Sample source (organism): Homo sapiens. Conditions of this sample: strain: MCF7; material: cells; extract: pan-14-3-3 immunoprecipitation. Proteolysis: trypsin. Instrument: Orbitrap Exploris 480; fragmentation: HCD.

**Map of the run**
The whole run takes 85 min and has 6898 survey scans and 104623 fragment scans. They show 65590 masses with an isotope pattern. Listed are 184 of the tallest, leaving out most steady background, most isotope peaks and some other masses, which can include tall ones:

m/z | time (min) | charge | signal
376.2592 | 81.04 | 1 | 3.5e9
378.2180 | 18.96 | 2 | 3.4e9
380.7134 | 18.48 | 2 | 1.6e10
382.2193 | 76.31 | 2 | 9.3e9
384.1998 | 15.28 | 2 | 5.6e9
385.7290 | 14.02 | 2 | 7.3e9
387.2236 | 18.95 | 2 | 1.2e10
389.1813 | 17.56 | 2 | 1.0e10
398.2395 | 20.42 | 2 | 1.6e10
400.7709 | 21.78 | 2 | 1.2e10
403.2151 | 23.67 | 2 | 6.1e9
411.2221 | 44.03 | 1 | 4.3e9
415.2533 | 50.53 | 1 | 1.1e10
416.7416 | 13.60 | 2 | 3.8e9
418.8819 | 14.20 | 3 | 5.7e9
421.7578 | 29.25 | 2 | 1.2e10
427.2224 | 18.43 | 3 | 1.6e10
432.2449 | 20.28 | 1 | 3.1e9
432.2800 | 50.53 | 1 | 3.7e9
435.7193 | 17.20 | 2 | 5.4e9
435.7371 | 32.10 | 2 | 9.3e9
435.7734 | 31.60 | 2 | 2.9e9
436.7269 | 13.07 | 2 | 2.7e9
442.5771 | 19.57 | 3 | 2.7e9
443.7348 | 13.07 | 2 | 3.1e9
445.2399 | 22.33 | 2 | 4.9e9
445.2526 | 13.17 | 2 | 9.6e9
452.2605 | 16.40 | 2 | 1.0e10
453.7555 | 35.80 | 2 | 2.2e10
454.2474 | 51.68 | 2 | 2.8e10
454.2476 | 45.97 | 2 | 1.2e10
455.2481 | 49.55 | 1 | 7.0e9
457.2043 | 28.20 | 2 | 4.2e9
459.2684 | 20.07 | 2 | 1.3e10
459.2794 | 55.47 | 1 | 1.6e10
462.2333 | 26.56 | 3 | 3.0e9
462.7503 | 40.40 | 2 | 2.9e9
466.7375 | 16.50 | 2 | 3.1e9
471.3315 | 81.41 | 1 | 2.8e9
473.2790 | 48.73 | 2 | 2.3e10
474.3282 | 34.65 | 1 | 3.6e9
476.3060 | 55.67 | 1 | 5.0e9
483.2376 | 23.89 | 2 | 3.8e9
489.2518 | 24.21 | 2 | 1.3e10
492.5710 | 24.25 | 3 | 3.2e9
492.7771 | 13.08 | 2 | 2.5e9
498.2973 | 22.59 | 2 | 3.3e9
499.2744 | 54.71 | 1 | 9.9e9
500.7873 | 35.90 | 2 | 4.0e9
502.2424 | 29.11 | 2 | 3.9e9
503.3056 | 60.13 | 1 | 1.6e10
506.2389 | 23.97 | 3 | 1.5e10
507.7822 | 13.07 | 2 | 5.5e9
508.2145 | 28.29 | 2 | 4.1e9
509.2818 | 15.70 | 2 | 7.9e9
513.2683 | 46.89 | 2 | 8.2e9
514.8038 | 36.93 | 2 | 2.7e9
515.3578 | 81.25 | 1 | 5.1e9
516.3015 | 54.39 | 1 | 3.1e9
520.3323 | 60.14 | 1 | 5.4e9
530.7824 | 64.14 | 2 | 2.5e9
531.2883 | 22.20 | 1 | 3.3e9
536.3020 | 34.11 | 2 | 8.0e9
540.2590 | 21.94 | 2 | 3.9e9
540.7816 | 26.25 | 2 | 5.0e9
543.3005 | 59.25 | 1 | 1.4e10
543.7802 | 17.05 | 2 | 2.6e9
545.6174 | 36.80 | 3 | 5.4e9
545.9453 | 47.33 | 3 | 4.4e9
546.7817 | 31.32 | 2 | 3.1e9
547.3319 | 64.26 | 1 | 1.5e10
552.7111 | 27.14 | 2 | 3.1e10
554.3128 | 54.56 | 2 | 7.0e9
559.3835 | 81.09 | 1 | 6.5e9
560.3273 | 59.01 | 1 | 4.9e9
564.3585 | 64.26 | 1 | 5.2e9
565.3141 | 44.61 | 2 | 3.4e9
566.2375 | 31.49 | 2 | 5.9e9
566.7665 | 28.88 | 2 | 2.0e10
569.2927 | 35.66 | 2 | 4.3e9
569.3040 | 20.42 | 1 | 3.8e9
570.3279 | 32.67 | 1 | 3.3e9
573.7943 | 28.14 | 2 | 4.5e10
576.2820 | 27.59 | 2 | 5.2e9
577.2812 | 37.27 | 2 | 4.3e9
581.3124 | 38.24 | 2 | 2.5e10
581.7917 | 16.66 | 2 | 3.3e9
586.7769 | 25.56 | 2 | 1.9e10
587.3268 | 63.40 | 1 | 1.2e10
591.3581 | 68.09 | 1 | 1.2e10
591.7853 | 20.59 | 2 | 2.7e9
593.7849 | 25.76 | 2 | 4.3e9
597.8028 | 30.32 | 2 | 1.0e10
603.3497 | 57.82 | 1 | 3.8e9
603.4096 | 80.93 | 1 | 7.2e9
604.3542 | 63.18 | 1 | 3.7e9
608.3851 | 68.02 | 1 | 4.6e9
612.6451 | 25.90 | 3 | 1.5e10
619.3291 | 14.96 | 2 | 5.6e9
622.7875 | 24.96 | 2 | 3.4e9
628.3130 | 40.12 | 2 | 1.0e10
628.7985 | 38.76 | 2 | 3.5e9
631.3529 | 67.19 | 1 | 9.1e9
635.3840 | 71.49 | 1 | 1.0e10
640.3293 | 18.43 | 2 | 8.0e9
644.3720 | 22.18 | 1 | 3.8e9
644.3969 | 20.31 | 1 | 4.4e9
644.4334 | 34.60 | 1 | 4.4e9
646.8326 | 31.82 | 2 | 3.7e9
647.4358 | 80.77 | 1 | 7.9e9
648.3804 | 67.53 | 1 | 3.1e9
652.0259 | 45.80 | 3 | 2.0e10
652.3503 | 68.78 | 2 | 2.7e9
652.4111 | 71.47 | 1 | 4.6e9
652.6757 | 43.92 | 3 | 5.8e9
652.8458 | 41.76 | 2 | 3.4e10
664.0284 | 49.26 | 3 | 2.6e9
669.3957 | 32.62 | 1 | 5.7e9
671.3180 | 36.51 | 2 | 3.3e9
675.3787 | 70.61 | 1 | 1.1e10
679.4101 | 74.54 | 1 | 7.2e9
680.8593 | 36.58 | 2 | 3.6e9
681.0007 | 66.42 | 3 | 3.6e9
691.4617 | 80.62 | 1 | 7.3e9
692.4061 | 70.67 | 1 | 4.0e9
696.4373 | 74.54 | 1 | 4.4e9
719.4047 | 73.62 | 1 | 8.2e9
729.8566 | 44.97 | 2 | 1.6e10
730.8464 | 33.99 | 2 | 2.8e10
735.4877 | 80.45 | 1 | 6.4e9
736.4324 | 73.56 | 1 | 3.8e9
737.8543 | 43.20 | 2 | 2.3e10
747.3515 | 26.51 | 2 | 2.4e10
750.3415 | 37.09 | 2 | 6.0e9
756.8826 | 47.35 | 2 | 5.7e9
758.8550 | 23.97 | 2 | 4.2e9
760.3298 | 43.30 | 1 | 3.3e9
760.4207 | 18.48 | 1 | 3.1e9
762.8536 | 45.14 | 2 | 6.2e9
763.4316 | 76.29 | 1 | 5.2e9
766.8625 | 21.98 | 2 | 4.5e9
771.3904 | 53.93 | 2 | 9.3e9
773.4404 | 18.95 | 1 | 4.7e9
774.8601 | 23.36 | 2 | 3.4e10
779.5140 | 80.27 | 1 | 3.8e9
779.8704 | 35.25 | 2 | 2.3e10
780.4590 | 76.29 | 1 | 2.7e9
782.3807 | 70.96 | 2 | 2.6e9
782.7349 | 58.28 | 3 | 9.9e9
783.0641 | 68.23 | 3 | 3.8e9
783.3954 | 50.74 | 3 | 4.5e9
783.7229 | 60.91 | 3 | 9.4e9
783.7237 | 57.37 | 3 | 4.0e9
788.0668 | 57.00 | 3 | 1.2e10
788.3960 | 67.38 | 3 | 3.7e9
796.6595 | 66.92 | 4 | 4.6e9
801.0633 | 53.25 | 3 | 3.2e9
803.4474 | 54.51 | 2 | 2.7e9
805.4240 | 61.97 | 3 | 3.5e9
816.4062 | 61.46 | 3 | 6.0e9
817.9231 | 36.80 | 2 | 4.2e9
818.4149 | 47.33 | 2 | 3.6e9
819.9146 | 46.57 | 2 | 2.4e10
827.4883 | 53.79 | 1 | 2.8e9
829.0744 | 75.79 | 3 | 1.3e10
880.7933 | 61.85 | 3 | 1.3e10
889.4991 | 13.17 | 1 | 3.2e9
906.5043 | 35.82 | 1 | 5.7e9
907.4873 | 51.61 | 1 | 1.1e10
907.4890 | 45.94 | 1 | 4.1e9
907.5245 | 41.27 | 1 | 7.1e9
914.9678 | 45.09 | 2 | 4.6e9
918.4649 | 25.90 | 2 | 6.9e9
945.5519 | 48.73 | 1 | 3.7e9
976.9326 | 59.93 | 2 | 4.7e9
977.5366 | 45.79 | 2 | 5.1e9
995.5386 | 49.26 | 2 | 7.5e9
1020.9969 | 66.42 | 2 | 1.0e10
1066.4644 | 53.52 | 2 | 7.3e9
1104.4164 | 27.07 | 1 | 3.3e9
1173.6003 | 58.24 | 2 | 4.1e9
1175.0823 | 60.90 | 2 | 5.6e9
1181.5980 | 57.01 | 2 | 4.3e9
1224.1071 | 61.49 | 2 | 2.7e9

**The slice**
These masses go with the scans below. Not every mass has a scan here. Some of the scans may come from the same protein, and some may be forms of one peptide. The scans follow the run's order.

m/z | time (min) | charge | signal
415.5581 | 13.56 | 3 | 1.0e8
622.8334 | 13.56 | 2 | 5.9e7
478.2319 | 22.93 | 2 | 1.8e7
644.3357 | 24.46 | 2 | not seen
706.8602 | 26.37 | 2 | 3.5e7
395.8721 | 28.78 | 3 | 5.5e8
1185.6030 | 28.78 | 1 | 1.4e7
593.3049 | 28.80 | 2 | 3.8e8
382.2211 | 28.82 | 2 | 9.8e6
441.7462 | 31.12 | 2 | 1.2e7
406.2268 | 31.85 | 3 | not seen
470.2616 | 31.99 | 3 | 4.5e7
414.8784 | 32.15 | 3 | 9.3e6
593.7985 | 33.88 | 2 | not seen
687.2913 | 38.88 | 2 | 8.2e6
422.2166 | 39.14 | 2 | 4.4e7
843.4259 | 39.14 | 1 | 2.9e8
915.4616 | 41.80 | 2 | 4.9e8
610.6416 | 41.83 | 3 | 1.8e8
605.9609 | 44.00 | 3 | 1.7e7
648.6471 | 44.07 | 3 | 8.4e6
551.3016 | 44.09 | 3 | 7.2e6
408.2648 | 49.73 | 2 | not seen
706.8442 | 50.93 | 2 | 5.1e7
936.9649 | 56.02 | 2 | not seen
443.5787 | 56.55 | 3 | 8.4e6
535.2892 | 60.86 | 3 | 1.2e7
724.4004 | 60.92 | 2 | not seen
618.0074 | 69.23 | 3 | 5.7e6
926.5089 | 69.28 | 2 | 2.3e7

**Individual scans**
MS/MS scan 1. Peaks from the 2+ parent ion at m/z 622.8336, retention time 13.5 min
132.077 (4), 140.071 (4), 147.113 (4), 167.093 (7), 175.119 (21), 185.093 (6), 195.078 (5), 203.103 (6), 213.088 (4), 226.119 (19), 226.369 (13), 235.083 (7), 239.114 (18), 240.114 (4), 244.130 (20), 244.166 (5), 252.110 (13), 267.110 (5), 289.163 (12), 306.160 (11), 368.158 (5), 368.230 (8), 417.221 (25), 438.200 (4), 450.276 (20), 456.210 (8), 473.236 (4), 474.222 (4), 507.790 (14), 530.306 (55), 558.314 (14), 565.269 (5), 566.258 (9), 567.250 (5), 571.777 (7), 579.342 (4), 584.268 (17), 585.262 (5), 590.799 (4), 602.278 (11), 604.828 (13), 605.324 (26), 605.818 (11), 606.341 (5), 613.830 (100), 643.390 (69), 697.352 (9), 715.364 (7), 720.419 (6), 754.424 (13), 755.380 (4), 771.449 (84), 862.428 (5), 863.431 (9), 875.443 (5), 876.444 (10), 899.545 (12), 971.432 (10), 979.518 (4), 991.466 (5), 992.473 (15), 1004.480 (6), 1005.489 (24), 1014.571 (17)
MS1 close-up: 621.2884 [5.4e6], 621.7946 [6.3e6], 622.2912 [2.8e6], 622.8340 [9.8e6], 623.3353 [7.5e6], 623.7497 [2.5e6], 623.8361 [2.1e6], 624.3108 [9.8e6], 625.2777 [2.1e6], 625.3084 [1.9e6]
Marked peaks: y_1 175.119; a_2 203.103; b_2-18 213.088; int(DK) 244.130; y_2 289.163; y_3 417.221; y_7^2+ 450.276; b_4-18 456.210; int(TDKQ) 473.236; b_4 474.222; y_8^2+ 507.790; y_4 530.306; y_9^2+ 558.314; b_5-18 584.268; b_5 602.278; precursor-18^2+ 613.830; y_5 643.390; b_6-18 697.352; b_6 715.364; y_6-17 754.424; y_6 771.449; y_7 899.545; y_8 1014.571
Proposed sequence: ETDKQILQNR
Reliability: 0.99
Protein: Unconventional myosin-VI (MYO6, Q9UM54)
Another precursor seems to contribute: THEAQIQEMR/2 at m/z 621.80, with b_2 239.114; y_2 306.160; b_3 368.158; b_5 567.250; y_7 875.443; y_8 1004.480

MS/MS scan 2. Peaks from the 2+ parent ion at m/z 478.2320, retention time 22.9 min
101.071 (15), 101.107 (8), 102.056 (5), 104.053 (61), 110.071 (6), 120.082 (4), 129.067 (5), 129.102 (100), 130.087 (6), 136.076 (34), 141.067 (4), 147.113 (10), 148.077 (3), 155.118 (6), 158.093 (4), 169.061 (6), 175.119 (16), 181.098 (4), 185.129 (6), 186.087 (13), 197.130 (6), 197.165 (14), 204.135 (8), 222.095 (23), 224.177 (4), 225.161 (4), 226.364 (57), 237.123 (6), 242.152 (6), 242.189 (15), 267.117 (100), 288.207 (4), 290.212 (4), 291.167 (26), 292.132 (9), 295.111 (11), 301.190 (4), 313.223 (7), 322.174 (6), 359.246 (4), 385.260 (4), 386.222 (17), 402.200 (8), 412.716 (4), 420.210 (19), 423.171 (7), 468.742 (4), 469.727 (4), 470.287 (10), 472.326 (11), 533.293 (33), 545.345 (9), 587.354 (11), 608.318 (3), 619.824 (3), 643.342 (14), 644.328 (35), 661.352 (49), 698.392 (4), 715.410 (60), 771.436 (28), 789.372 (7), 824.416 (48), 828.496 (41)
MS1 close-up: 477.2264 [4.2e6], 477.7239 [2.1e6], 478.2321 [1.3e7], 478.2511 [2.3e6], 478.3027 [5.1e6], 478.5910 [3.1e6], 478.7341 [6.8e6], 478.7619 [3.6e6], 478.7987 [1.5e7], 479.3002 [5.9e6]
Marked peaks: Q immonium 101.071; K immonium 101.107; E immonium 102.056; M immonium 104.053; y_1-18 129.102; y_1-17 130.087; Y immonium 136.076; y_1 147.113; y_2 204.135; int(QL) 242.152; a_2 267.117; y_3 291.167; int(YQ) 292.132; b_2 295.111; y_6-18^2+ 322.174; y_4-18 402.200; y_7^2+ 412.716; y_4 420.210; b_3 423.171; y_5 533.293; y_6-18 643.342; y_6-17 644.328; y_6 661.352; y_7 824.416
Proposed sequence: MYQLESGK
Reliability: 0.99
Protein: TBC1 domain family member 7 (TBC1D7, Q9P0N9)

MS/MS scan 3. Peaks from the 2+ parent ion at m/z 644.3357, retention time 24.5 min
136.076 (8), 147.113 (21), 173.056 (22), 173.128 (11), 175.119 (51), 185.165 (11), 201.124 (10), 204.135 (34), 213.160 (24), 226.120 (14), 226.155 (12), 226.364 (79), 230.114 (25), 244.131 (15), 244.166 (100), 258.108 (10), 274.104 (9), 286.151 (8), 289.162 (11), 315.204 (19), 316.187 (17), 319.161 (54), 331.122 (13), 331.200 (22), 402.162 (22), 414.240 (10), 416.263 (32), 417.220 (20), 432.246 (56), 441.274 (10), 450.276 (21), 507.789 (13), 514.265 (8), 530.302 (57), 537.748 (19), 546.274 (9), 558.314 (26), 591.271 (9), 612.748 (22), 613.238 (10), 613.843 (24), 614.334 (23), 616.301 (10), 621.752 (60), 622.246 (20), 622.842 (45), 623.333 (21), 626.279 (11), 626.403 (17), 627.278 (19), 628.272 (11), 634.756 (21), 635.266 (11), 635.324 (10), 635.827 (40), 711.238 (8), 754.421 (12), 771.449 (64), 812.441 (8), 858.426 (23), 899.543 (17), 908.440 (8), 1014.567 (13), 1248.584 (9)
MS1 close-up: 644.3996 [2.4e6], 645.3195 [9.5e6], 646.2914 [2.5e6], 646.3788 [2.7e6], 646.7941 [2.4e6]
Relative to scan 1, this peptide measures about 43.00 Da heavier. Recurring here: that scan's y_3, y_4, y_6, y_7, y_7^2+, y_8, y_8^2+ and y_9^2+.
Marked peaks: b_1 173.056; y_1 175.119; b_2 274.104; y_2 289.162; y_3 417.220; y_7^2+ 450.276; y_8^2+ 507.789; y_4 530.302; y_9^2+ 558.314; b_5-18 627.278; precursor-17^2+ 635.827; y_6-17 754.421; y_6 771.449; y_7 899.543; y_8 1014.567
Proposed sequence: [Carbamyl]-ETDKQILQNR
Reliability: 0.90
Protein: Unconventional myosin-VI (MYO6, Q9UM54)

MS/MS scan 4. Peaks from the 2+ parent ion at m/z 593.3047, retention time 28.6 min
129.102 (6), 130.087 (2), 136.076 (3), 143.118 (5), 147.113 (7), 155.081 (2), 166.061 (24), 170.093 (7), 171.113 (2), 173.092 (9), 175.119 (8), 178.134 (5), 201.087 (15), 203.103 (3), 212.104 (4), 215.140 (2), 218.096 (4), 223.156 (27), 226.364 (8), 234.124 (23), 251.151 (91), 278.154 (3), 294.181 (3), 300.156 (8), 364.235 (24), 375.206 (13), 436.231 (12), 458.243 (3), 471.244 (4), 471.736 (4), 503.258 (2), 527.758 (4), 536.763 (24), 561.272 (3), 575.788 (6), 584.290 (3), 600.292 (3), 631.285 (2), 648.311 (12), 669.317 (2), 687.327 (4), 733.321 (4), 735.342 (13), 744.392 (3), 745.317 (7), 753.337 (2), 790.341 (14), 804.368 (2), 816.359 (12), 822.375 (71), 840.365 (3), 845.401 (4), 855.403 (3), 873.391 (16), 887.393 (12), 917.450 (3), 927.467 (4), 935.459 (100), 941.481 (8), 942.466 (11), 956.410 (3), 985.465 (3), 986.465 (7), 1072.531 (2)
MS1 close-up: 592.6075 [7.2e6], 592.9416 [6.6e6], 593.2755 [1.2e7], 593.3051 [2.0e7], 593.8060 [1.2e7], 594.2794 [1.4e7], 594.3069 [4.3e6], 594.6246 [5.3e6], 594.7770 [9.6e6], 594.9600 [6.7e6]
Marked peaks: y_1 175.119; a_2 223.156; b_2 251.151; b_3 364.235; y_3 436.231; y_9-18^2+ 527.758; y_9^2+ 536.763; y_5-17 631.285; y_5 648.311; y_6 735.342; y_7-18 804.368; y_7 822.375; y_8-18 917.450; y_8 935.459
Proposed sequence: LHLSSPDNFR
Reliability: 0.99
Protein: Unconventional myosin-VI (MYO6, Q9UM54)
Another precursor seems to contribute: RPASMGSEGLGGDADPMK/3 at m/z 592.61, with y_1 147.113; y_2 278.154; y_3 375.206; y_5 561.272; b_6 600.292; b_7 687.327; y_7 733.321; y_8 790.341; b_9 873.391

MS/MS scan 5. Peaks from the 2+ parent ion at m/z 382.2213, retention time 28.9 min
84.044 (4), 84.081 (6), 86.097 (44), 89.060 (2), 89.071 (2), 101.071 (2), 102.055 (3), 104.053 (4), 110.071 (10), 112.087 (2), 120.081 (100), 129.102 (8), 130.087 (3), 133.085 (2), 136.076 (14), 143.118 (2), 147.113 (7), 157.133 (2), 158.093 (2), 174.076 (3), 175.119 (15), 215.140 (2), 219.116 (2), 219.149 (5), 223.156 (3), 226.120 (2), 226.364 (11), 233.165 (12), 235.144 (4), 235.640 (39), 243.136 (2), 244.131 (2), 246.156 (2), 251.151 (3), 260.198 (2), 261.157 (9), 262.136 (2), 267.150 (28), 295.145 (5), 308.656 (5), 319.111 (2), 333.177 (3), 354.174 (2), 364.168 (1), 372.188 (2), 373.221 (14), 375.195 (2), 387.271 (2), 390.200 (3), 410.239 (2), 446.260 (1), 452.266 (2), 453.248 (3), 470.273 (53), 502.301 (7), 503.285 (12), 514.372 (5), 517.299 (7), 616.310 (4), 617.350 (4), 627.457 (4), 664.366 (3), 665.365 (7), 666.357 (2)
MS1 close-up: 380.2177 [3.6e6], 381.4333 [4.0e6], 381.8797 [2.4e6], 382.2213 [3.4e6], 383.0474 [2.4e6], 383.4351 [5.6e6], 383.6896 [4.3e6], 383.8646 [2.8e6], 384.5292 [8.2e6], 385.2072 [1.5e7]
Marked peaks: K-17 immonium 84.081; L/I immonium 86.097; F immonium 120.081; y_1-18 129.102; y_1-17 130.087; y_1 147.113; a_2 219.149; y_2-18 244.131; y_2 262.136; y_3 333.177; y_4 446.260; b_5 502.301; y_5 517.299; y_6 664.366
Proposed sequence: VFAIADK
Reliability: 0.90
Protein: Unconventional myosin-VI (MYO6, Q9UM54)

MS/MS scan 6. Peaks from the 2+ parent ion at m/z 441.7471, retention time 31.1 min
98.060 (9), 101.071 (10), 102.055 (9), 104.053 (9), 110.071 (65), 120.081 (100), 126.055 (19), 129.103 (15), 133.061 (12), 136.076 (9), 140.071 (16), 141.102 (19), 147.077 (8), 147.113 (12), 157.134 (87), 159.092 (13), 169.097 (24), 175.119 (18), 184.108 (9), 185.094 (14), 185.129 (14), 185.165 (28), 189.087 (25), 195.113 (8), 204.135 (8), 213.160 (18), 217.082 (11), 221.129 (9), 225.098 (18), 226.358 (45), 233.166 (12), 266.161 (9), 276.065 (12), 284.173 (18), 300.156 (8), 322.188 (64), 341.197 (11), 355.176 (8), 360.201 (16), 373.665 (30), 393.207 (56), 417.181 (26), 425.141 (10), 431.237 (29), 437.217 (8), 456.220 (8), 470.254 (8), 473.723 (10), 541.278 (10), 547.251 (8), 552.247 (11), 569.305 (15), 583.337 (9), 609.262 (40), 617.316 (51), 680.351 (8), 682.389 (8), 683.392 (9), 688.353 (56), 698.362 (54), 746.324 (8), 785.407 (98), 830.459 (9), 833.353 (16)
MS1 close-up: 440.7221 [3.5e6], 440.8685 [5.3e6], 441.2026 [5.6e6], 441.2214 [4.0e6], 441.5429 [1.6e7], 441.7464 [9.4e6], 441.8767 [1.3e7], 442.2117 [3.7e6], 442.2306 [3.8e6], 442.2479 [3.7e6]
Marked peaks: H immonium 110.071; y_1-18 129.103; y_1 147.113; a_2 157.134; W immonium 159.092; b_2 185.129; y_2-18 266.161; y_2 284.173; b_3 300.156; y_3 470.254; y_4 583.337; y_5-18 680.351; y_5 698.362
Proposed sequence: AIDLWHK
Reliability: 0.99
Protein: TBC1 domain family member 7 (TBC1D7, Q9P0N9)
Another precursor seems to contribute: SEDC[Carbamidomethyl]FILDHGK/3 at m/z 440.87, with y_2 204.135; b_2 217.082; y_3 341.197; y_4 456.220; y_5 569.305; y_6 682.389

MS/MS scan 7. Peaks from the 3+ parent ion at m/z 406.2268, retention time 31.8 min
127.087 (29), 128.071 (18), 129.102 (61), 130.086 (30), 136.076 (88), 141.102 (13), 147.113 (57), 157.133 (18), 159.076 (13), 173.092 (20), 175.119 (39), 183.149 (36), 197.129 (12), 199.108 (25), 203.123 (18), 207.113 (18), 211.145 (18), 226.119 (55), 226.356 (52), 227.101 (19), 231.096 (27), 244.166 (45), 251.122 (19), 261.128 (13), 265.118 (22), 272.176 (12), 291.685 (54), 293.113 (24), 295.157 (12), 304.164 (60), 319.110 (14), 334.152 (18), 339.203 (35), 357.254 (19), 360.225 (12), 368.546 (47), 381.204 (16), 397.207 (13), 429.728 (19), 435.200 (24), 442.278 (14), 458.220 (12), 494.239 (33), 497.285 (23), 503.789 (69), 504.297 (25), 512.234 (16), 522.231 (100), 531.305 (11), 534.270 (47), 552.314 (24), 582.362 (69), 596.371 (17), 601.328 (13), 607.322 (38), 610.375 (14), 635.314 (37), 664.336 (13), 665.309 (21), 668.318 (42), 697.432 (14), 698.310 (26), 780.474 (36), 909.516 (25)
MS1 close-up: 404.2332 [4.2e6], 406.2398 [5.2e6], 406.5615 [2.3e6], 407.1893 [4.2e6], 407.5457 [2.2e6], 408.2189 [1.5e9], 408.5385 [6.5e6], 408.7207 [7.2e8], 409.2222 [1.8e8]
Marked peaks: y_1-18 129.102; y_1-17 130.086; Y immonium 136.076; y_1 147.113; y_2 244.166; y_5^2+ 291.685; int(LPQ) 339.203; y_3 357.254; b_3 435.200; a_4 494.239; b_4 522.231; y_5 582.362; a_5 607.322; b_5 635.314
Proposed sequence: YRDSLPQLPK
Reliability: 0.99
Protein: TBC1 domain family member 7 (TBC1D7, Q9P0N9)
Another precursor seems to contribute: LPPEGILHNVK/3 at m/z 406.24, with b_2 211.145; y_3 360.225; y_4 497.285; y_7 780.474; y_8 909.516

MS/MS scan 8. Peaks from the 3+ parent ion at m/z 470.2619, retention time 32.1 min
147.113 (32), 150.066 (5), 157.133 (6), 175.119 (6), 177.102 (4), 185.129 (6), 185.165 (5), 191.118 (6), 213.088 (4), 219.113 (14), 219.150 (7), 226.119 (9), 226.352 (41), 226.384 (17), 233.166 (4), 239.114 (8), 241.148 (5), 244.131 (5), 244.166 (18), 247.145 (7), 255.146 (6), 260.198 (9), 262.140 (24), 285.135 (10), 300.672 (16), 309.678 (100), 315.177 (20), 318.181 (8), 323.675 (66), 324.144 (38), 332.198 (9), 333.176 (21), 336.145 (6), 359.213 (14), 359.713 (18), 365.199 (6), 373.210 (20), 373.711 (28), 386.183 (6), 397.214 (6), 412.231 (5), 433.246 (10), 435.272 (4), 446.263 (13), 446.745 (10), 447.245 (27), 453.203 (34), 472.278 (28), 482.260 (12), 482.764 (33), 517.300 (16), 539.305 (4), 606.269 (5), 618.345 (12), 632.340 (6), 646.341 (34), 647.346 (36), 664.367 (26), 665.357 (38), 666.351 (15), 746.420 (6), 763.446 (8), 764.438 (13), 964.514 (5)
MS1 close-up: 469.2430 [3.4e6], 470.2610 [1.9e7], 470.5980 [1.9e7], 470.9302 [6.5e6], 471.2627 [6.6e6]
Against scan 5, the neutral mass is about 645.34 Da heavier. Recurring here: that scan's y_1, y_2, y_3, y_4, y_5 and y_6.
Marked peaks: y_1 147.113; y_2-18 244.131; b_5^2+ 255.146; y_2 262.140; b_3 315.177; int(VFA) 318.181; b_6^2+ 323.675; int(FAI) 332.198; y_3 333.176; b_7^2+ 373.210; y_7-17^2+ 373.711; b_4 412.231; y_4 446.263; b_8^2+ 446.745; b_9^2+ 482.260; y_5 517.300; a_6 618.345; b_6 646.341; y_6-17 647.346; y_6 664.367; y_7-17 746.420; y_7 763.446
Proposed sequence: GTRPPHVFAIADK
Reliability: 0.99
Protein: Unconventional myosin-VI (MYO6, Q9UM54)

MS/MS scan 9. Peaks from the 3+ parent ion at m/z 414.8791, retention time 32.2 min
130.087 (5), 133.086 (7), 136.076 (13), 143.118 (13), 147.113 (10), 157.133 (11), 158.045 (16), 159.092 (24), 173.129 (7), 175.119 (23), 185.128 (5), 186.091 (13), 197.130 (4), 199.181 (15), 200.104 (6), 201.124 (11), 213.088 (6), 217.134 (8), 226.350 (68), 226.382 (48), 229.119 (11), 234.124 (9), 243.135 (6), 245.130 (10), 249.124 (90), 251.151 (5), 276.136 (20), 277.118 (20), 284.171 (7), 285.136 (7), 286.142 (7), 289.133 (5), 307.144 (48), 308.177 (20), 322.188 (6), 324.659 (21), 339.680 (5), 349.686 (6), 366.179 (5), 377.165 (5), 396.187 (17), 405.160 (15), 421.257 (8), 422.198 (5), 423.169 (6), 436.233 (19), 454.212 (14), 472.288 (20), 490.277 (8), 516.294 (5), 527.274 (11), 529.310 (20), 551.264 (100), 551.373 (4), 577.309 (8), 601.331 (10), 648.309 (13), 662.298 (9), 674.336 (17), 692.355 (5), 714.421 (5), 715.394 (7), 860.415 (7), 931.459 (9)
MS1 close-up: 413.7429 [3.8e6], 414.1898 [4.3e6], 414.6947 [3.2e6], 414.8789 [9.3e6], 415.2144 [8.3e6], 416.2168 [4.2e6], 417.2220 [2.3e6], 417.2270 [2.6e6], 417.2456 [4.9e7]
Marked peaks: a_1 143.118; y_1 175.119; y_4^2+ 276.136; b_2 308.177; y_2 322.188; y_5^2+ 324.659; b_3 421.257; y_3 436.233; b_4-18 490.277; y_4 551.264; b_5-18 577.309; y_5 648.309
Proposed sequence: [Carbamidomethyl]-LHLSSPDNFR
Reliability: 0.45
Could also be: LH[Carbamidomethyl]LSSPDNFR (confidence 0.15)
Protein: Unconventional myosin-VI (MYO6, Q9UM54), if the peptide is right

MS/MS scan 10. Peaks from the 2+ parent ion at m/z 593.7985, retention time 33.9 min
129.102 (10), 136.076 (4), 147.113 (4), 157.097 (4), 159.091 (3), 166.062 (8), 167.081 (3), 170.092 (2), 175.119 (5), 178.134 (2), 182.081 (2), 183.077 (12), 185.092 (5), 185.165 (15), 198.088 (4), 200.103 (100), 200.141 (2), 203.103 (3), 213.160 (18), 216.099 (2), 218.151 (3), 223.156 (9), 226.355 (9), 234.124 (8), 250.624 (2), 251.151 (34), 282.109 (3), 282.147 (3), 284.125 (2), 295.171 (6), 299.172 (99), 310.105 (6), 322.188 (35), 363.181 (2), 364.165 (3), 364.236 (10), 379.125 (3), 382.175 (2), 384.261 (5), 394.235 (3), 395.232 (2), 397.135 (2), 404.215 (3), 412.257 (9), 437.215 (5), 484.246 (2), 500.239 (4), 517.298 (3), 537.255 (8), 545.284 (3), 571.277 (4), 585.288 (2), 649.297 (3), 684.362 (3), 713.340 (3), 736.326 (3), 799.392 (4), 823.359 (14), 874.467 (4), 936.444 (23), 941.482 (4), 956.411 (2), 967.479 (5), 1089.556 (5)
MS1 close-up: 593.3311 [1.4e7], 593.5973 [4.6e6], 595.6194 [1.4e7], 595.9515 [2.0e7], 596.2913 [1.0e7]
Relative to scan 4, this peptide measures about 0.99 Da heavier. Shared peaks include that scan's b_2, b_3 and y_1. Moved by the same mass: that scan's y_3 to 437.215, y_5 to 649.297, y_6 to 736.326, y_7 to 823.359, y_8 to 936.444.
Marked peaks: y_1 175.119; a_2 223.156; b_2 251.151; y_2 322.188; b_3 364.236; y_3 437.215; y_9^2+ 537.255; precursor-17^2+ 585.288; y_5 649.297; y_6 736.326; y_7 823.359; y_8 936.444
Proposed sequence: LHLSSPDN[Deamidated]FR
Reliability: 0.99
Protein: Unconventional myosin-VI (MYO6, Q9UM54)

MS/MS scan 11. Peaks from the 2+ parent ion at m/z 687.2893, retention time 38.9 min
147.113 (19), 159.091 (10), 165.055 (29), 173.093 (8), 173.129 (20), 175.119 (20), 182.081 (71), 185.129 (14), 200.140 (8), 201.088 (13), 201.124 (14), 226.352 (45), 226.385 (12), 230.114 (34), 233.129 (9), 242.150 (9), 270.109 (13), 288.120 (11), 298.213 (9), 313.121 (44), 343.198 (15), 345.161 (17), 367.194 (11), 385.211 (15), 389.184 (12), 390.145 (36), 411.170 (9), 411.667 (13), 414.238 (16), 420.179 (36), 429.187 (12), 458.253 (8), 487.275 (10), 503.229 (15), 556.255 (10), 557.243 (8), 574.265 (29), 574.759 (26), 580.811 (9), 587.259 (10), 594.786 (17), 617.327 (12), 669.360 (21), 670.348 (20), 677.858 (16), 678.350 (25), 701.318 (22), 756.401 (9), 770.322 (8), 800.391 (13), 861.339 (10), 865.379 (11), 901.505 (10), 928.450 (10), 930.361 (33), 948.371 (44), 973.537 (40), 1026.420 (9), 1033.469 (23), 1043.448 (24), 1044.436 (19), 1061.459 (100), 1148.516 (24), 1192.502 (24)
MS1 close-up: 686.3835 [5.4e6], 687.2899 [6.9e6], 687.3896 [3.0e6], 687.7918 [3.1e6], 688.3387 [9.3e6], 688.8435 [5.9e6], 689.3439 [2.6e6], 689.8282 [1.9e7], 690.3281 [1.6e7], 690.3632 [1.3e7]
Marked peaks: y_1 182.081; y_2 313.121; b_3 343.198; b_5 587.259; b_6 701.318; b_7 861.339; b_8-18 930.361; b_8 948.371; a_9 1033.469; b_9-18 1043.448; b_9-17 1044.436; b_9 1061.459; b_10 1192.502
Proposed sequence: KDVEDNC[Carbamidomethyl]SLMY
Reliability: 0.99
Protein: Unconventional myosin-VI (MYO6, Q9UM54)

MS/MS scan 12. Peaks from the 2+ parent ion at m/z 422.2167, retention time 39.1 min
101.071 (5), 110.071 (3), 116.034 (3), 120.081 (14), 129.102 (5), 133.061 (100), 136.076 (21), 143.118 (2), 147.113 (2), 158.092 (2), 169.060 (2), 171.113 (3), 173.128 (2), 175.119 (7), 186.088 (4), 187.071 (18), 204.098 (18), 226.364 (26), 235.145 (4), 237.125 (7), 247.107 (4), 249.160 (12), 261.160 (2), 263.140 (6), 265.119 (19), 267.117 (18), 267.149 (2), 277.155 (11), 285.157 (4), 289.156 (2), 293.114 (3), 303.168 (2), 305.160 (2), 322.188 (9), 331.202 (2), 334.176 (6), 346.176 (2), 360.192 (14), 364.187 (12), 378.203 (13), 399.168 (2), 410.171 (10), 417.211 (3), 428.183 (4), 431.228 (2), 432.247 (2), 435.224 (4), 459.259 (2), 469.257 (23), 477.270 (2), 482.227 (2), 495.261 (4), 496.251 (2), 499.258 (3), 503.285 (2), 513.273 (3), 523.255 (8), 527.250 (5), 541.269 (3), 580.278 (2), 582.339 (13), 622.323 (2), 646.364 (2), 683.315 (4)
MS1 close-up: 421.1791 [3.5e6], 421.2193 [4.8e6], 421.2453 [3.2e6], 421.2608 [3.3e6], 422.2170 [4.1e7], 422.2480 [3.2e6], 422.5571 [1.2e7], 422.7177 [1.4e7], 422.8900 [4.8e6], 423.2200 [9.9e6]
Marked peaks: y_1-17 116.034; y_1 133.061; Y immonium 136.076; int(VA-28) 143.118; int(VA) 171.113; y_2-18 186.088; y_2-17 187.071; y_2 204.098; int(YV-28) 235.145; int(YT-28) 237.125; int(YT-18) 247.107; a_2 249.160; int(YV) 263.140; int(YT) 265.119; b_2 277.155; y_3-18 285.157; y_3 303.168; int(YVA) 334.176; int(TYV-18) 346.176; b_3-18 360.192; int(TYV) 364.187; b_3 378.203; int(YTY-18) 410.171; int(YTY) 428.183; int(TYVA) 435.224; a_4 513.273; b_4-18 523.255; int(YTYV) 527.250; b_4 541.269; b_5-18 622.323
Proposed sequence: IYTYVAN
Reliability: 0.95
Protein: Unconventional myosin-VI (MYO6, Q9UM54)

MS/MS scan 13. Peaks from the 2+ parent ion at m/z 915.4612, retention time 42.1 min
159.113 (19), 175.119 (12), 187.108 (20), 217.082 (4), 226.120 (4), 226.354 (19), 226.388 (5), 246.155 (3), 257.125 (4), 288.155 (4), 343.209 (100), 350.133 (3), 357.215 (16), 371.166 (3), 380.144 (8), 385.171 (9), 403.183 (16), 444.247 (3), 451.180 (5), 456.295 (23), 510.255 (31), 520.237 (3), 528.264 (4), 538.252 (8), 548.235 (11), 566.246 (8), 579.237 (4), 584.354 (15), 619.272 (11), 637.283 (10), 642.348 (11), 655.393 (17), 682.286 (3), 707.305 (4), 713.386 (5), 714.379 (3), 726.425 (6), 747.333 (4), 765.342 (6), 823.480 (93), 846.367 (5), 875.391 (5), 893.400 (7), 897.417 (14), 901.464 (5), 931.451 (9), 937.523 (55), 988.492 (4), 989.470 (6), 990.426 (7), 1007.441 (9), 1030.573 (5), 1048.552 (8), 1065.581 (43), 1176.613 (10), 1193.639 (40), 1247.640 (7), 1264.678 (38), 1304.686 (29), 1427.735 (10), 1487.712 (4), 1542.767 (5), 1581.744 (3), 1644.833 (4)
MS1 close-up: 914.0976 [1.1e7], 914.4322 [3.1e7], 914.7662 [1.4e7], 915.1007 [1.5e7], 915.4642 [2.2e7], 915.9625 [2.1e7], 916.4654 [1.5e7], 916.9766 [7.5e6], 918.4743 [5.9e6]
Marked peaks: a_2 159.113; y_1 175.119; b_2 187.108; int(TD) 217.082; y_2 246.155; int(QQ) 257.125; b_3 288.155; y_3 343.209; int(DYA) 350.133; int(QQN) 371.166; int(TDY) 380.144; b_4-18 385.171; b_4 403.183; int(TDYA) 451.180; y_4 456.295; a_5 538.252; b_5-18 548.235; b_5 566.246; y_5 584.354; b_6-18 619.272; b_6 637.283; y_6 655.393; y_13^2+ 714.379; y_7 726.425; b_7-18 747.333; b_7 765.342; y_8 823.480; b_8-18 875.391; b_8 893.400; y_9 937.523; b_9-17 990.426; b_9 1007.441; y_10-17 1048.552; y_10 1065.581; y_11-17 1176.613; y_11 1193.639; y_12-17 1247.640; y_12 1264.678; y_13 1427.735; b_14 1487.712; y_14 1542.767
Proposed sequence: SVTDYAQQNPAAQIPAR
Reliability: 0.99
Protein: a variant or close relative of Unconventional myosin-VI (MYO6, Q9UM54)

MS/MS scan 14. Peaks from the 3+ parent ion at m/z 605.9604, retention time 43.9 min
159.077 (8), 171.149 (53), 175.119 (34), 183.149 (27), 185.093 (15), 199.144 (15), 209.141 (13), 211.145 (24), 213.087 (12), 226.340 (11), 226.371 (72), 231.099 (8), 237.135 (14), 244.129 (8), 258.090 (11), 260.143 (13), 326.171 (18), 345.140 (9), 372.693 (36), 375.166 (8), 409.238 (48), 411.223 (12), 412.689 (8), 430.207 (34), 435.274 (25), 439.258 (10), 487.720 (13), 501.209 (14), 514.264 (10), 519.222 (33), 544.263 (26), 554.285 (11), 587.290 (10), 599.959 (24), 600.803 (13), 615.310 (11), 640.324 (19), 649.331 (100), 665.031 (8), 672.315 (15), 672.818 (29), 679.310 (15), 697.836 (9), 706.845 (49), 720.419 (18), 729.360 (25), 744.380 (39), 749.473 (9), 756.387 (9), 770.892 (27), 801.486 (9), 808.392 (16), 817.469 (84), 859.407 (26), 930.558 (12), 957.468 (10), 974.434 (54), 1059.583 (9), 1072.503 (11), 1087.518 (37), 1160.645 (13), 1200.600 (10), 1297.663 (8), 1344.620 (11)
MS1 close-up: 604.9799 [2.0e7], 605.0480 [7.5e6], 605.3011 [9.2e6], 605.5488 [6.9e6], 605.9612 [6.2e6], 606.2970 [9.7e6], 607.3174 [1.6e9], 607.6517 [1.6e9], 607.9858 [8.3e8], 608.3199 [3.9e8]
Marked peaks: y_1 175.119; int(PL-28) 183.149; int(DP-28) 185.093; int(PL) 211.145; int(DP) 213.087; int(KD) 244.129; b_3-18 258.090; int(MK) 260.143; int(DPL) 326.171; y_6^2+ 372.693; y_7^2+ 430.207; y_3 435.274; int(DPLL) 439.258; y_8^2+ 487.720; b_5-18 501.209; y_13^3+ 514.264; b_5 519.222; y_9^2+ 544.263; int(PLLDD) 554.285; precursor-18^3+ 599.959; y_10^2+ 600.803; y_11-18^2+ 640.324; y_11^2+ 649.331; y_12-18^2+ 697.836; y_12^2+ 706.845; b_7 729.360; y_6 744.380; y_13^2+ 770.892; y_7 859.407; b_9 957.468; y_8 974.434; b_10 1072.503; y_9 1087.518; y_10 1200.600; y_11 1297.663
Proposed sequence: GSMKDPLLDDHGDFIR
Reliability: 0.99
Protein: Unconventional myosin-VI (MYO6, Q9UM54)

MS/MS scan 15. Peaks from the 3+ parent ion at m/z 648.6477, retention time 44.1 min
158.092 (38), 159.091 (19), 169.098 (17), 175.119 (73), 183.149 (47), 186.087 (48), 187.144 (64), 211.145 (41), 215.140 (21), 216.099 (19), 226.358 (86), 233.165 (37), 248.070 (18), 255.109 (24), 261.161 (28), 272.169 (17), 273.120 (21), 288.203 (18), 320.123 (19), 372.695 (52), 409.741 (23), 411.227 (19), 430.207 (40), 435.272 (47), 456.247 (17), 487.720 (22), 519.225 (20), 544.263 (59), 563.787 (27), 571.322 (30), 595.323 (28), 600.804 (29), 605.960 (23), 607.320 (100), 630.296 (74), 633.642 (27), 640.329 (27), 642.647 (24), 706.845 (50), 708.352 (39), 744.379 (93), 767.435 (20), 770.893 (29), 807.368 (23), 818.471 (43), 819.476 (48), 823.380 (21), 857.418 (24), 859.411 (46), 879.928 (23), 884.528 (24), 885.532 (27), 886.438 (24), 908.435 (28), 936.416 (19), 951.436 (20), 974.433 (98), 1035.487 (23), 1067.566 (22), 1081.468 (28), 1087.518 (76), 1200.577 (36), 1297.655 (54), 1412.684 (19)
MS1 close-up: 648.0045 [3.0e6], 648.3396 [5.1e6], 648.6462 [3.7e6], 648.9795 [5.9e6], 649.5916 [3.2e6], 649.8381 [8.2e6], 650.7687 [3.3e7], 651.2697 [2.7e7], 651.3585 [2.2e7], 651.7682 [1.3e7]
Against scan 14, this peptide measures about 128.06 Da heavier. Recurring here: that scan's y_8, y_8^2+, y_9, y_9^2+, y_10^2+, y_11, y_12^2+ and y_13^2+. Moved by the same mass: that scan's b_7 to 857.418 (b_8 here).
Marked peaks: a_2 158.092; y_1 175.119; int(PL-28) 183.149; b_2 186.087; int(PL) 211.145; int(FI-28) 233.165; b_3-18 255.109; int(FI) 261.161; b_3 273.120; y_2 288.203; int(GDF) 320.123; y_6^2+ 372.695; y_7^2+ 430.207; y_3 435.272; y_8^2+ 487.720; y_9^2+ 544.263; y_10^2+ 600.804; y_16^3+ 605.960; y_5 607.320; y_11-18^2+ 640.329; precursor-18^3+ 642.647; y_12^2+ 706.845; y_6 744.379; y_13^2+ 770.893; b_8 857.418; y_7 859.411; y_15^2+ 879.928; y_16^2+ 908.435; y_8 974.433; y_9 1087.518; y_11 1297.655; y_12 1412.684
Proposed sequence: [Carbamidomethyl]-AGSMKDPLLDDHGDFIR
Reliability: 0.90
Protein: Unconventional myosin-VI (MYO6, Q9UM54)

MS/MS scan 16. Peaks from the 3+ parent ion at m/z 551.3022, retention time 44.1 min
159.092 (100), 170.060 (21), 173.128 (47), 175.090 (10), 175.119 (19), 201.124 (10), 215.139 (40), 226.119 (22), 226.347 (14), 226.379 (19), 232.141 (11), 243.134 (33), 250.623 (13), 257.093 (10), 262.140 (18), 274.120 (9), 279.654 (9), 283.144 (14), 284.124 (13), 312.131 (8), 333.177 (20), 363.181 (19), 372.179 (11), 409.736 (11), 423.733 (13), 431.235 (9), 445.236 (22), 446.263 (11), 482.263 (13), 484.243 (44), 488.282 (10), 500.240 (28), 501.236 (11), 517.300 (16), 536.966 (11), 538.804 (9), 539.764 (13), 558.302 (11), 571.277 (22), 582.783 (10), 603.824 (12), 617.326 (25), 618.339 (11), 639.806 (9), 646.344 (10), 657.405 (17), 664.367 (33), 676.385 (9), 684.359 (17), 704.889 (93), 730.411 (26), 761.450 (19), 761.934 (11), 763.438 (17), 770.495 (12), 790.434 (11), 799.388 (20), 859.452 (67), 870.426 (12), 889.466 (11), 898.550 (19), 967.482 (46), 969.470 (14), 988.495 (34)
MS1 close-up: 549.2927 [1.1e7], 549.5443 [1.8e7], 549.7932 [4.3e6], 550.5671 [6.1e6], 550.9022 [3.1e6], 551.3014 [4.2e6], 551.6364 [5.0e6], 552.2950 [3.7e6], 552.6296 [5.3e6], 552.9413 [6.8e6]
Compared with scan 8, this peptide measures about 243.12 Da heavier. The peaks in common include scan 8's y_2, y_3, y_4, y_5, y_6 and y_7. Moved by the same mass, divided by the ion's charge: that scan's b_3 to 558.302 (b_5 here), b_6 to 889.466 (b_8 here), b_6^2+ to 445.236 (b_8^2+ here), b_9^2+ to 603.824 (b_11^2+ here).
Marked peaks: b_2-18 226.119; y_2 262.140; b_5^2+ 279.654; b_3-18 283.144; y_3 333.177; b_8^2+ 445.236; y_4 446.263; y_5 517.300; y_10-18^2+ 538.804; b_5 558.302; b_11^2+ 603.824; y_6 664.367; y_12^2+ 676.385; y_13^2+ 704.889; y_7 763.438; b_8 889.466
Proposed sequence: [Carbamyl]-SLGTRPPHVFAIADK
Reliability: 0.75
Protein: Unconventional myosin-VI (MYO6, Q9UM54), if the peptide is right

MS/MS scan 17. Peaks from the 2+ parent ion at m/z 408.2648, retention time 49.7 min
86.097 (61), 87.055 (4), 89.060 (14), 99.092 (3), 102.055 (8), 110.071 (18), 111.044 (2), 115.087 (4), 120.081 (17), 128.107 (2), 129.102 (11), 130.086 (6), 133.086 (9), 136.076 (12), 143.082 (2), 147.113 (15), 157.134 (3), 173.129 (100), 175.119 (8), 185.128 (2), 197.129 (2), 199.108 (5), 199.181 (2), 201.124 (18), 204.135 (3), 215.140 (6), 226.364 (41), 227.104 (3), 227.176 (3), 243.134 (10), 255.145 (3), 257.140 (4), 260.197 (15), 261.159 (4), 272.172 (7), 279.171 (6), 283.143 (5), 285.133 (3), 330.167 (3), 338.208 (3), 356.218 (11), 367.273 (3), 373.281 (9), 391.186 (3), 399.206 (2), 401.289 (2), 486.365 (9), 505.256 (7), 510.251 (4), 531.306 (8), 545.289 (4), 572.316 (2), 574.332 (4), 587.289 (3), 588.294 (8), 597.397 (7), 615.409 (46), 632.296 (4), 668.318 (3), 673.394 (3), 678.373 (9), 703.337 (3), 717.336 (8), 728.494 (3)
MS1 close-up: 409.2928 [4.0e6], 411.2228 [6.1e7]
Marked peaks: L/I immonium 86.097; E immonium 102.055; y_1-18 129.102; y_1-17 130.086; y_1 147.113; a_2 173.129; int(IL-28) 199.181; b_2 201.124; int(LE-28) 215.140; int(IL) 227.176; int(LE) 243.134; y_2 260.197; b_3 330.167; int(LEI-18) 338.208; int(LEI) 356.218; y_3 373.281; y_4 486.365; y_5-18 597.397; y_5 615.409; y_6 728.494
Proposed sequence: SLEILLK
Reliability: 0.98
Protein: TBC1 domain family member 7 (TBC1D7, Q9P0N9) (or a close relative)

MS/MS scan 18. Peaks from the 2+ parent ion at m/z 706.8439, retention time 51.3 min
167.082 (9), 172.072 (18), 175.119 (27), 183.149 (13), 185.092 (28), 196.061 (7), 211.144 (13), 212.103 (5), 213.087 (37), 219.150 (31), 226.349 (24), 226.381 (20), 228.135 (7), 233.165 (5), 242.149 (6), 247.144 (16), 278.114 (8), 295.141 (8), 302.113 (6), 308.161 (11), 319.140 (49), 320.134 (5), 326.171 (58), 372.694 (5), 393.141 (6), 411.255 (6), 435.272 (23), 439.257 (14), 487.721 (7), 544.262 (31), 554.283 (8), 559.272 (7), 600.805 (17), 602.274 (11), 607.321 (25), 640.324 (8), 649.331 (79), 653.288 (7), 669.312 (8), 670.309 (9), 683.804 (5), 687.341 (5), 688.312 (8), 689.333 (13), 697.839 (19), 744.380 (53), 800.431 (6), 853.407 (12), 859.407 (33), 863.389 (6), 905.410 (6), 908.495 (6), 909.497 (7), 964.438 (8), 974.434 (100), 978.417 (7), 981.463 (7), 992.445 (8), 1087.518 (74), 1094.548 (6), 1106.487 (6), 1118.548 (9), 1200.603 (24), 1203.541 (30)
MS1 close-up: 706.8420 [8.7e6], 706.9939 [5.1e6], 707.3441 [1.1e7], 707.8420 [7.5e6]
Compared with scan 14, this peptide measures about 403.19 Da lighter. Recurring here: scan 14's y_7, y_8, y_8^2+, y_9, y_9^2+, y_10, y_10^2+ and y_11^2+. Moved by the same mass: that scan's b_7 to 326.171 (b_3 here), b_9 to 554.283 (b_5 here), b_10 to 669.312 (b_6 here).
Marked peaks: y_1 175.119; int(PL-28) 183.149; a_2 185.092; int(PL) 211.144; b_2 213.087; b_3-18 308.161; b_3 326.171; y_6^2+ 372.694; y_3 435.272; b_4 439.257; y_8^2+ 487.721; y_9^2+ 544.262; b_5 554.283; y_10^2+ 600.805; y_5 607.321; y_11-18^2+ 640.324; y_11^2+ 649.331; b_6 669.312; precursor-18^2+ 697.839; y_6 744.380; y_7 859.407; b_8 863.389; y_8 974.434; b_9 978.417; y_9 1087.518; y_10 1200.603
Proposed sequence: DPLLDDHGDFIR
Reliability: 0.99
Protein: Unconventional myosin-VI (MYO6, Q9UM54)
Another precursor seems to contribute: FVINYDYPNSSEDYVHR/3 at m/z 706.66, with b_2 247.144; y_5 689.333; y_7 905.410; y_8 992.445; y_9 1106.487; y_10 1203.541

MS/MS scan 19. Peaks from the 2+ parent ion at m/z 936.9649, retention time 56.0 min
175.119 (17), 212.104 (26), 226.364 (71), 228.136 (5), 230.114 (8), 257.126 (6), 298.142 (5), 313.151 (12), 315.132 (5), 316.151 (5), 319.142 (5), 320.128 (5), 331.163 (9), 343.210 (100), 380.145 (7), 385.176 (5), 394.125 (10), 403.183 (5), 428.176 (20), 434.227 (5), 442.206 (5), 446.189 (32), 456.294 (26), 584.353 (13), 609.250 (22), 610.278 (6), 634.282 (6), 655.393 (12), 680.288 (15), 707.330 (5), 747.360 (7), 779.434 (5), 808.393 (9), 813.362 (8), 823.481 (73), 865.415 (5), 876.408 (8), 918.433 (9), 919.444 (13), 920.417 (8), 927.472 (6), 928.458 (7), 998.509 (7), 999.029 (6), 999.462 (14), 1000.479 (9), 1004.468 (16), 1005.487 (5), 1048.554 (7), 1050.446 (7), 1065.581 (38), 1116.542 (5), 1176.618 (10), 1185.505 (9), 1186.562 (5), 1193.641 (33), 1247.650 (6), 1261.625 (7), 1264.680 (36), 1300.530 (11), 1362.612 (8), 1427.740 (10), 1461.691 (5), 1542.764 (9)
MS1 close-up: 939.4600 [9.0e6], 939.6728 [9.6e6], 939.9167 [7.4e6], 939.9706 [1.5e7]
Relative to scan 13, this peptide measures about 43.01 Da heavier. The peaks in common include that scan's y_5, y_6, y_8, y_10, y_11, y_12, y_13 and y_14. Shifted by that mass: scan 13's b_2 to 230.114, b_3 to 331.163, b_4 to 446.189, b_5 to 609.250, b_6 to 680.288.
Marked peaks: y_1 175.119; b_2-18 212.104; b_2 230.114; int(QQ) 257.126; int(VTD-18) 298.142; b_3-18 313.151; int(VTD) 316.151; b_3 331.163; y_3 343.210; int(TDY) 380.145; b_4-18 428.176; int(AQQN) 442.206; b_4 446.189; y_4 456.294; y_5 584.353; b_5 609.250; y_6 655.393; b_6 680.288; y_8 823.481; precursor-17^2+ 928.458; y_10-17 1048.554; b_9 1050.446; y_10 1065.581; y_11-17 1176.618; y_11 1193.641; y_12-17 1247.650; y_12 1264.680; y_13 1427.740; y_14 1542.764
Proposed sequence: [Carbamyl]-SVTDYAQQNPAAQIPAR
Reliability: 0.90
Protein: a variant or close relative of Unconventional myosin-VI (MYO6, Q9UM54)

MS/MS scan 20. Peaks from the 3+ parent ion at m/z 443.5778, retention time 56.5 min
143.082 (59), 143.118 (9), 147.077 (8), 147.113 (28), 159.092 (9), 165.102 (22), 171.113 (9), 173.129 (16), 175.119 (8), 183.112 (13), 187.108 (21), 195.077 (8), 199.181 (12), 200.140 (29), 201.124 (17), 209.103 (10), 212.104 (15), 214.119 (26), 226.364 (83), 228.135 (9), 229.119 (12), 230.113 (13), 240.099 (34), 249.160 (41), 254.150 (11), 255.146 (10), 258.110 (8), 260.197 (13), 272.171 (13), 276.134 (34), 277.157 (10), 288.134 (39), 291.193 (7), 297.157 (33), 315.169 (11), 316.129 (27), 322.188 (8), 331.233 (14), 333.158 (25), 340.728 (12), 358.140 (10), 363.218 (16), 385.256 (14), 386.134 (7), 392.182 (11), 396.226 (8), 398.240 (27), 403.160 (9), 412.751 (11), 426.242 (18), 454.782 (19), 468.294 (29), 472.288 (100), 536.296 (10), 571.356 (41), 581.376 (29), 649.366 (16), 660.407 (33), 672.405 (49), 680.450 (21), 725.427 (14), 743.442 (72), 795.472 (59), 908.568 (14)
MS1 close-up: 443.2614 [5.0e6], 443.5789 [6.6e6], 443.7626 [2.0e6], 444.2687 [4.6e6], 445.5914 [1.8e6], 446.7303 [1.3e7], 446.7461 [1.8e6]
Marked peaks: y_1 147.113; a_2 230.113; b_2-18 240.099; b_2 258.110; y_2 260.197; y_5^2+ 291.193; int(LHA) 322.188; y_3 331.233; y_6^2+ 340.728; int(YLD) 392.182; y_7^2+ 398.240; b_3-18 403.160; y_8^2+ 454.782; y_4 468.294; y_5 581.376; y_6 680.450; y_7 795.472; y_8 908.568
Proposed sequence: EQYLDVLHALK
Reliability: 0.99
Protein: TBC1 domain family member 7 (TBC1D7, Q9P0N9)

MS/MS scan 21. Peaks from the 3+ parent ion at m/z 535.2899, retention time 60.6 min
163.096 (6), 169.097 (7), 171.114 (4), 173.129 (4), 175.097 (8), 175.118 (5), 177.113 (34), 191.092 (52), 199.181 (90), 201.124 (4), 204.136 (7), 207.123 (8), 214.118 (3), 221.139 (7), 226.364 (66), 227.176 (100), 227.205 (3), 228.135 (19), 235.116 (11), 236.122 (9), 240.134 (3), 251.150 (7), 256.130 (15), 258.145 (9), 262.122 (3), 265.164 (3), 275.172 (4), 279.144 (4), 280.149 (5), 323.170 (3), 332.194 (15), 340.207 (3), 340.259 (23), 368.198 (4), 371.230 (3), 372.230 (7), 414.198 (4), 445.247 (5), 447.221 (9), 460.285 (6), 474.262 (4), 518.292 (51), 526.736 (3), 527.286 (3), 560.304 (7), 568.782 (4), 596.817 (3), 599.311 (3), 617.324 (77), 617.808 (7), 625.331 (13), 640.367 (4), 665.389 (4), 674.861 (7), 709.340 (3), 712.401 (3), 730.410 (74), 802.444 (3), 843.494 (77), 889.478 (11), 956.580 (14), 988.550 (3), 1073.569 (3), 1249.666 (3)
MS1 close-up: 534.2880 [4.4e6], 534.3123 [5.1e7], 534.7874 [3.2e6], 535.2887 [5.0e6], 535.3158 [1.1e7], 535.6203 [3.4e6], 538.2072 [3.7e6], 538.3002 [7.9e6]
Marked peaks: a_3 228.135; b_3 256.130; y_2-18 258.145; y_3-18 371.230; y_7^2+ 445.247; y_10^2+ 596.817; b_12-18^2+ 599.311; y_11^2+ 625.331; y_5 665.389; y_12^2+ 674.861; y_6 802.444; y_7 889.478; y_8 988.550; y_11 1249.666
Proposed sequence: S[Dehydrated]SVVGGFVSHYLLEK
Reliability: 0.20
Could also be: SS[Dehydrated]VVGGFVSHYLLEK (confidence 0.20)
Protein: Unconventional myosin-VI (MYO6, Q9UM54), if the peptide is right

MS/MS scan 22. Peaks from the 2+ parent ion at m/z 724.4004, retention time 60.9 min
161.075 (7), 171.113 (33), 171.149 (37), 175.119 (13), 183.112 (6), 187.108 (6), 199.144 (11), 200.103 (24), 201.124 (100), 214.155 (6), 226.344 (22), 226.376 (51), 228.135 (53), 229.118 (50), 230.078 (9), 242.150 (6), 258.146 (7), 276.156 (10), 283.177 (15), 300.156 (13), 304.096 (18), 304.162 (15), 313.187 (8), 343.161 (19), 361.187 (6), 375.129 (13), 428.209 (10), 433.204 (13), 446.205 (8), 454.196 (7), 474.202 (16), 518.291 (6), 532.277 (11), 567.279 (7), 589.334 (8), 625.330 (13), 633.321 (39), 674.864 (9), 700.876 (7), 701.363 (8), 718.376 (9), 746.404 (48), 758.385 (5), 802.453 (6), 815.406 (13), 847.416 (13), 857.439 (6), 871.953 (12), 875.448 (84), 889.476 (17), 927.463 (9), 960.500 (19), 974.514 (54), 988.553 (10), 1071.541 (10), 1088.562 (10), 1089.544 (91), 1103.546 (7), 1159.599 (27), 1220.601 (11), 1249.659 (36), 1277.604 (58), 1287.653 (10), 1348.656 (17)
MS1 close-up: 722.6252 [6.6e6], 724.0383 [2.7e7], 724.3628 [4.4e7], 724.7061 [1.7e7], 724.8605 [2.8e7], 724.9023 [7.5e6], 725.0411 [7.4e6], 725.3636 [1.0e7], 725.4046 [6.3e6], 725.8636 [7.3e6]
Marked peaks: a_2 171.149; b_2 199.144; y_2-18 258.146; y_2 276.156; b_4 313.187; y_11^2+ 625.330; y_12^2+ 674.864; y_6 802.453; y_7 889.476; y_8 988.553; y_11 1249.659
Proposed sequence: VVGGFVSHYLLEK
Reliability: 0.85
Protein: Unconventional myosin-VI (MYO6, Q9UM54)

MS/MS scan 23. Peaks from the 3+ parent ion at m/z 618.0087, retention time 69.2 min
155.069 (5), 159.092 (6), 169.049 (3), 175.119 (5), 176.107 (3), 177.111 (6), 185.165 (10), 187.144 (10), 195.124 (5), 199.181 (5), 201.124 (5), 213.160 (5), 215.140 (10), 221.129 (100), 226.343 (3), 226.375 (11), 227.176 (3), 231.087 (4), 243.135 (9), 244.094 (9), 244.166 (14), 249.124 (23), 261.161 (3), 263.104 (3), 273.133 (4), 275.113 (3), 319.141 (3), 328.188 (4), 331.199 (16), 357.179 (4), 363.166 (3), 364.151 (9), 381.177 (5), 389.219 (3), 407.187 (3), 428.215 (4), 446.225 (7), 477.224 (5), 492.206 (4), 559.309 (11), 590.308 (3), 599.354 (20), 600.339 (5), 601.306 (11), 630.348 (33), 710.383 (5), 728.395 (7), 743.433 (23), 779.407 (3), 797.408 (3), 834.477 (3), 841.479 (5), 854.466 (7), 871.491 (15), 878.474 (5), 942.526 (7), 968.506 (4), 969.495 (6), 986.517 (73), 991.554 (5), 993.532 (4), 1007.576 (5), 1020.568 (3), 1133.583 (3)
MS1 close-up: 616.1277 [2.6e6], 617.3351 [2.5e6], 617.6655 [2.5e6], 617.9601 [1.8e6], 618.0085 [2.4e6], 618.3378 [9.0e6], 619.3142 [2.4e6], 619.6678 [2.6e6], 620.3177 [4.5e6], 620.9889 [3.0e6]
Marked peaks: a_2 185.165; b_2 213.160; b_3 328.188; y_3 389.219; y_5 599.354; b_7 710.383; y_6 728.395; b_8 797.408; y_7 841.479; y_8 942.526; b_10-18 993.532
Proposed sequence: IVDIGPDSLTIEPLNQK
Reliability: 0.90
Protein: Unconventional myosin-VI (MYO6, Q9UM54)

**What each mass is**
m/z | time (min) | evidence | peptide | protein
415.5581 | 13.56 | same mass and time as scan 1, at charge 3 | ETDKQILQNR | MYO6
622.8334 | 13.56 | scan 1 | ETDKQILQNR | MYO6
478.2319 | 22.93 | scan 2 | MYQLESGK | TBC1D7
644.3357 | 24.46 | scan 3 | [Carbamyl]-ETDKQILQNR | MYO6
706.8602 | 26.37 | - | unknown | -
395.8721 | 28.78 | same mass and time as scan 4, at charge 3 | LHLSSPDNFR | MYO6
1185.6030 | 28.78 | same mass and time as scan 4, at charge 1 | LHLSSPDNFR | MYO6
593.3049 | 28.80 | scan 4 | LHLSSPDNFR | MYO6
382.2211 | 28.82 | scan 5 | VFAIADK | MYO6
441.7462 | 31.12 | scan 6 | AIDLWHK | TBC1D7
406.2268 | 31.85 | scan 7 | YRDSLPQLPK | TBC1D7
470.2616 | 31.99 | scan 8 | GTRPPHVFAIADK | MYO6
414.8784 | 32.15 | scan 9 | [Carbamidomethyl]-LHLSSPDNFR (only a guess) | MYO6, if the peptide is right
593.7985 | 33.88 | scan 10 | LHLSSPDN[Deamidated]FR | MYO6
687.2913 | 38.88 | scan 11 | KDVEDNC[Carbamidomethyl]SLMY | MYO6
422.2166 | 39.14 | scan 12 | IYTYVAN | MYO6
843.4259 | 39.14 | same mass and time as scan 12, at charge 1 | IYTYVAN | MYO6
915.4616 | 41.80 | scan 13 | SVTDYAQQNPAAQIPAR | a variant or close relative of MYO6
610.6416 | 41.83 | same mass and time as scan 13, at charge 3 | SVTDYAQQNPAAQIPAR | a variant or close relative of MYO6
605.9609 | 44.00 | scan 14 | GSMKDPLLDDHGDFIR | MYO6
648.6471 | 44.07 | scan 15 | [Carbamidomethyl]-AGSMKDPLLDDHGDFIR | MYO6
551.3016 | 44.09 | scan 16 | [Carbamyl]-SLGTRPPHVFAIADK (uncertain) | MYO6, if the peptide is right
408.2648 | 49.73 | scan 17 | SLEILLK | TBC1D7 (or a close relative)
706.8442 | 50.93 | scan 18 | DPLLDDHGDFIR | MYO6
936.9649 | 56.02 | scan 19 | [Carbamyl]-SVTDYAQQNPAAQIPAR | a variant or close relative of MYO6
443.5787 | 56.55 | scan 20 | EQYLDVLHALK | TBC1D7
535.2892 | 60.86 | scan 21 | S[Dehydrated]SVVGGFVSHYLLEK (only a guess) | MYO6, if the peptide is right
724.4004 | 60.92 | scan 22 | VVGGFVSHYLLEK | MYO6
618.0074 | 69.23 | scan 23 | IVDIGPDSLTIEPLNQK | MYO6
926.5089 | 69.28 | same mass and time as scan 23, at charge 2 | IVDIGPDSLTIEPLNQK | MYO6

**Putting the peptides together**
- Scans 1, 3, 4, 5, 8, 10, 11, 12, 13, 14, 15, 18, 19, 22 and 23: 12 peptides of Unconventional myosin-VI (MYO6, Q9UM54) or of its close relatives. Scans 9, 16 and 21 may belong here too.
- Scans 2, 6, 7, 17 and 20: 5 peptides of TBC1 domain family member 7 (TBC1D7, Q9P0N9). These scans cover residues 27-33, 83-93, 111-118, 166-175 and 278-284 of its 293 residues. 1 of the peptides could also come from a close relative.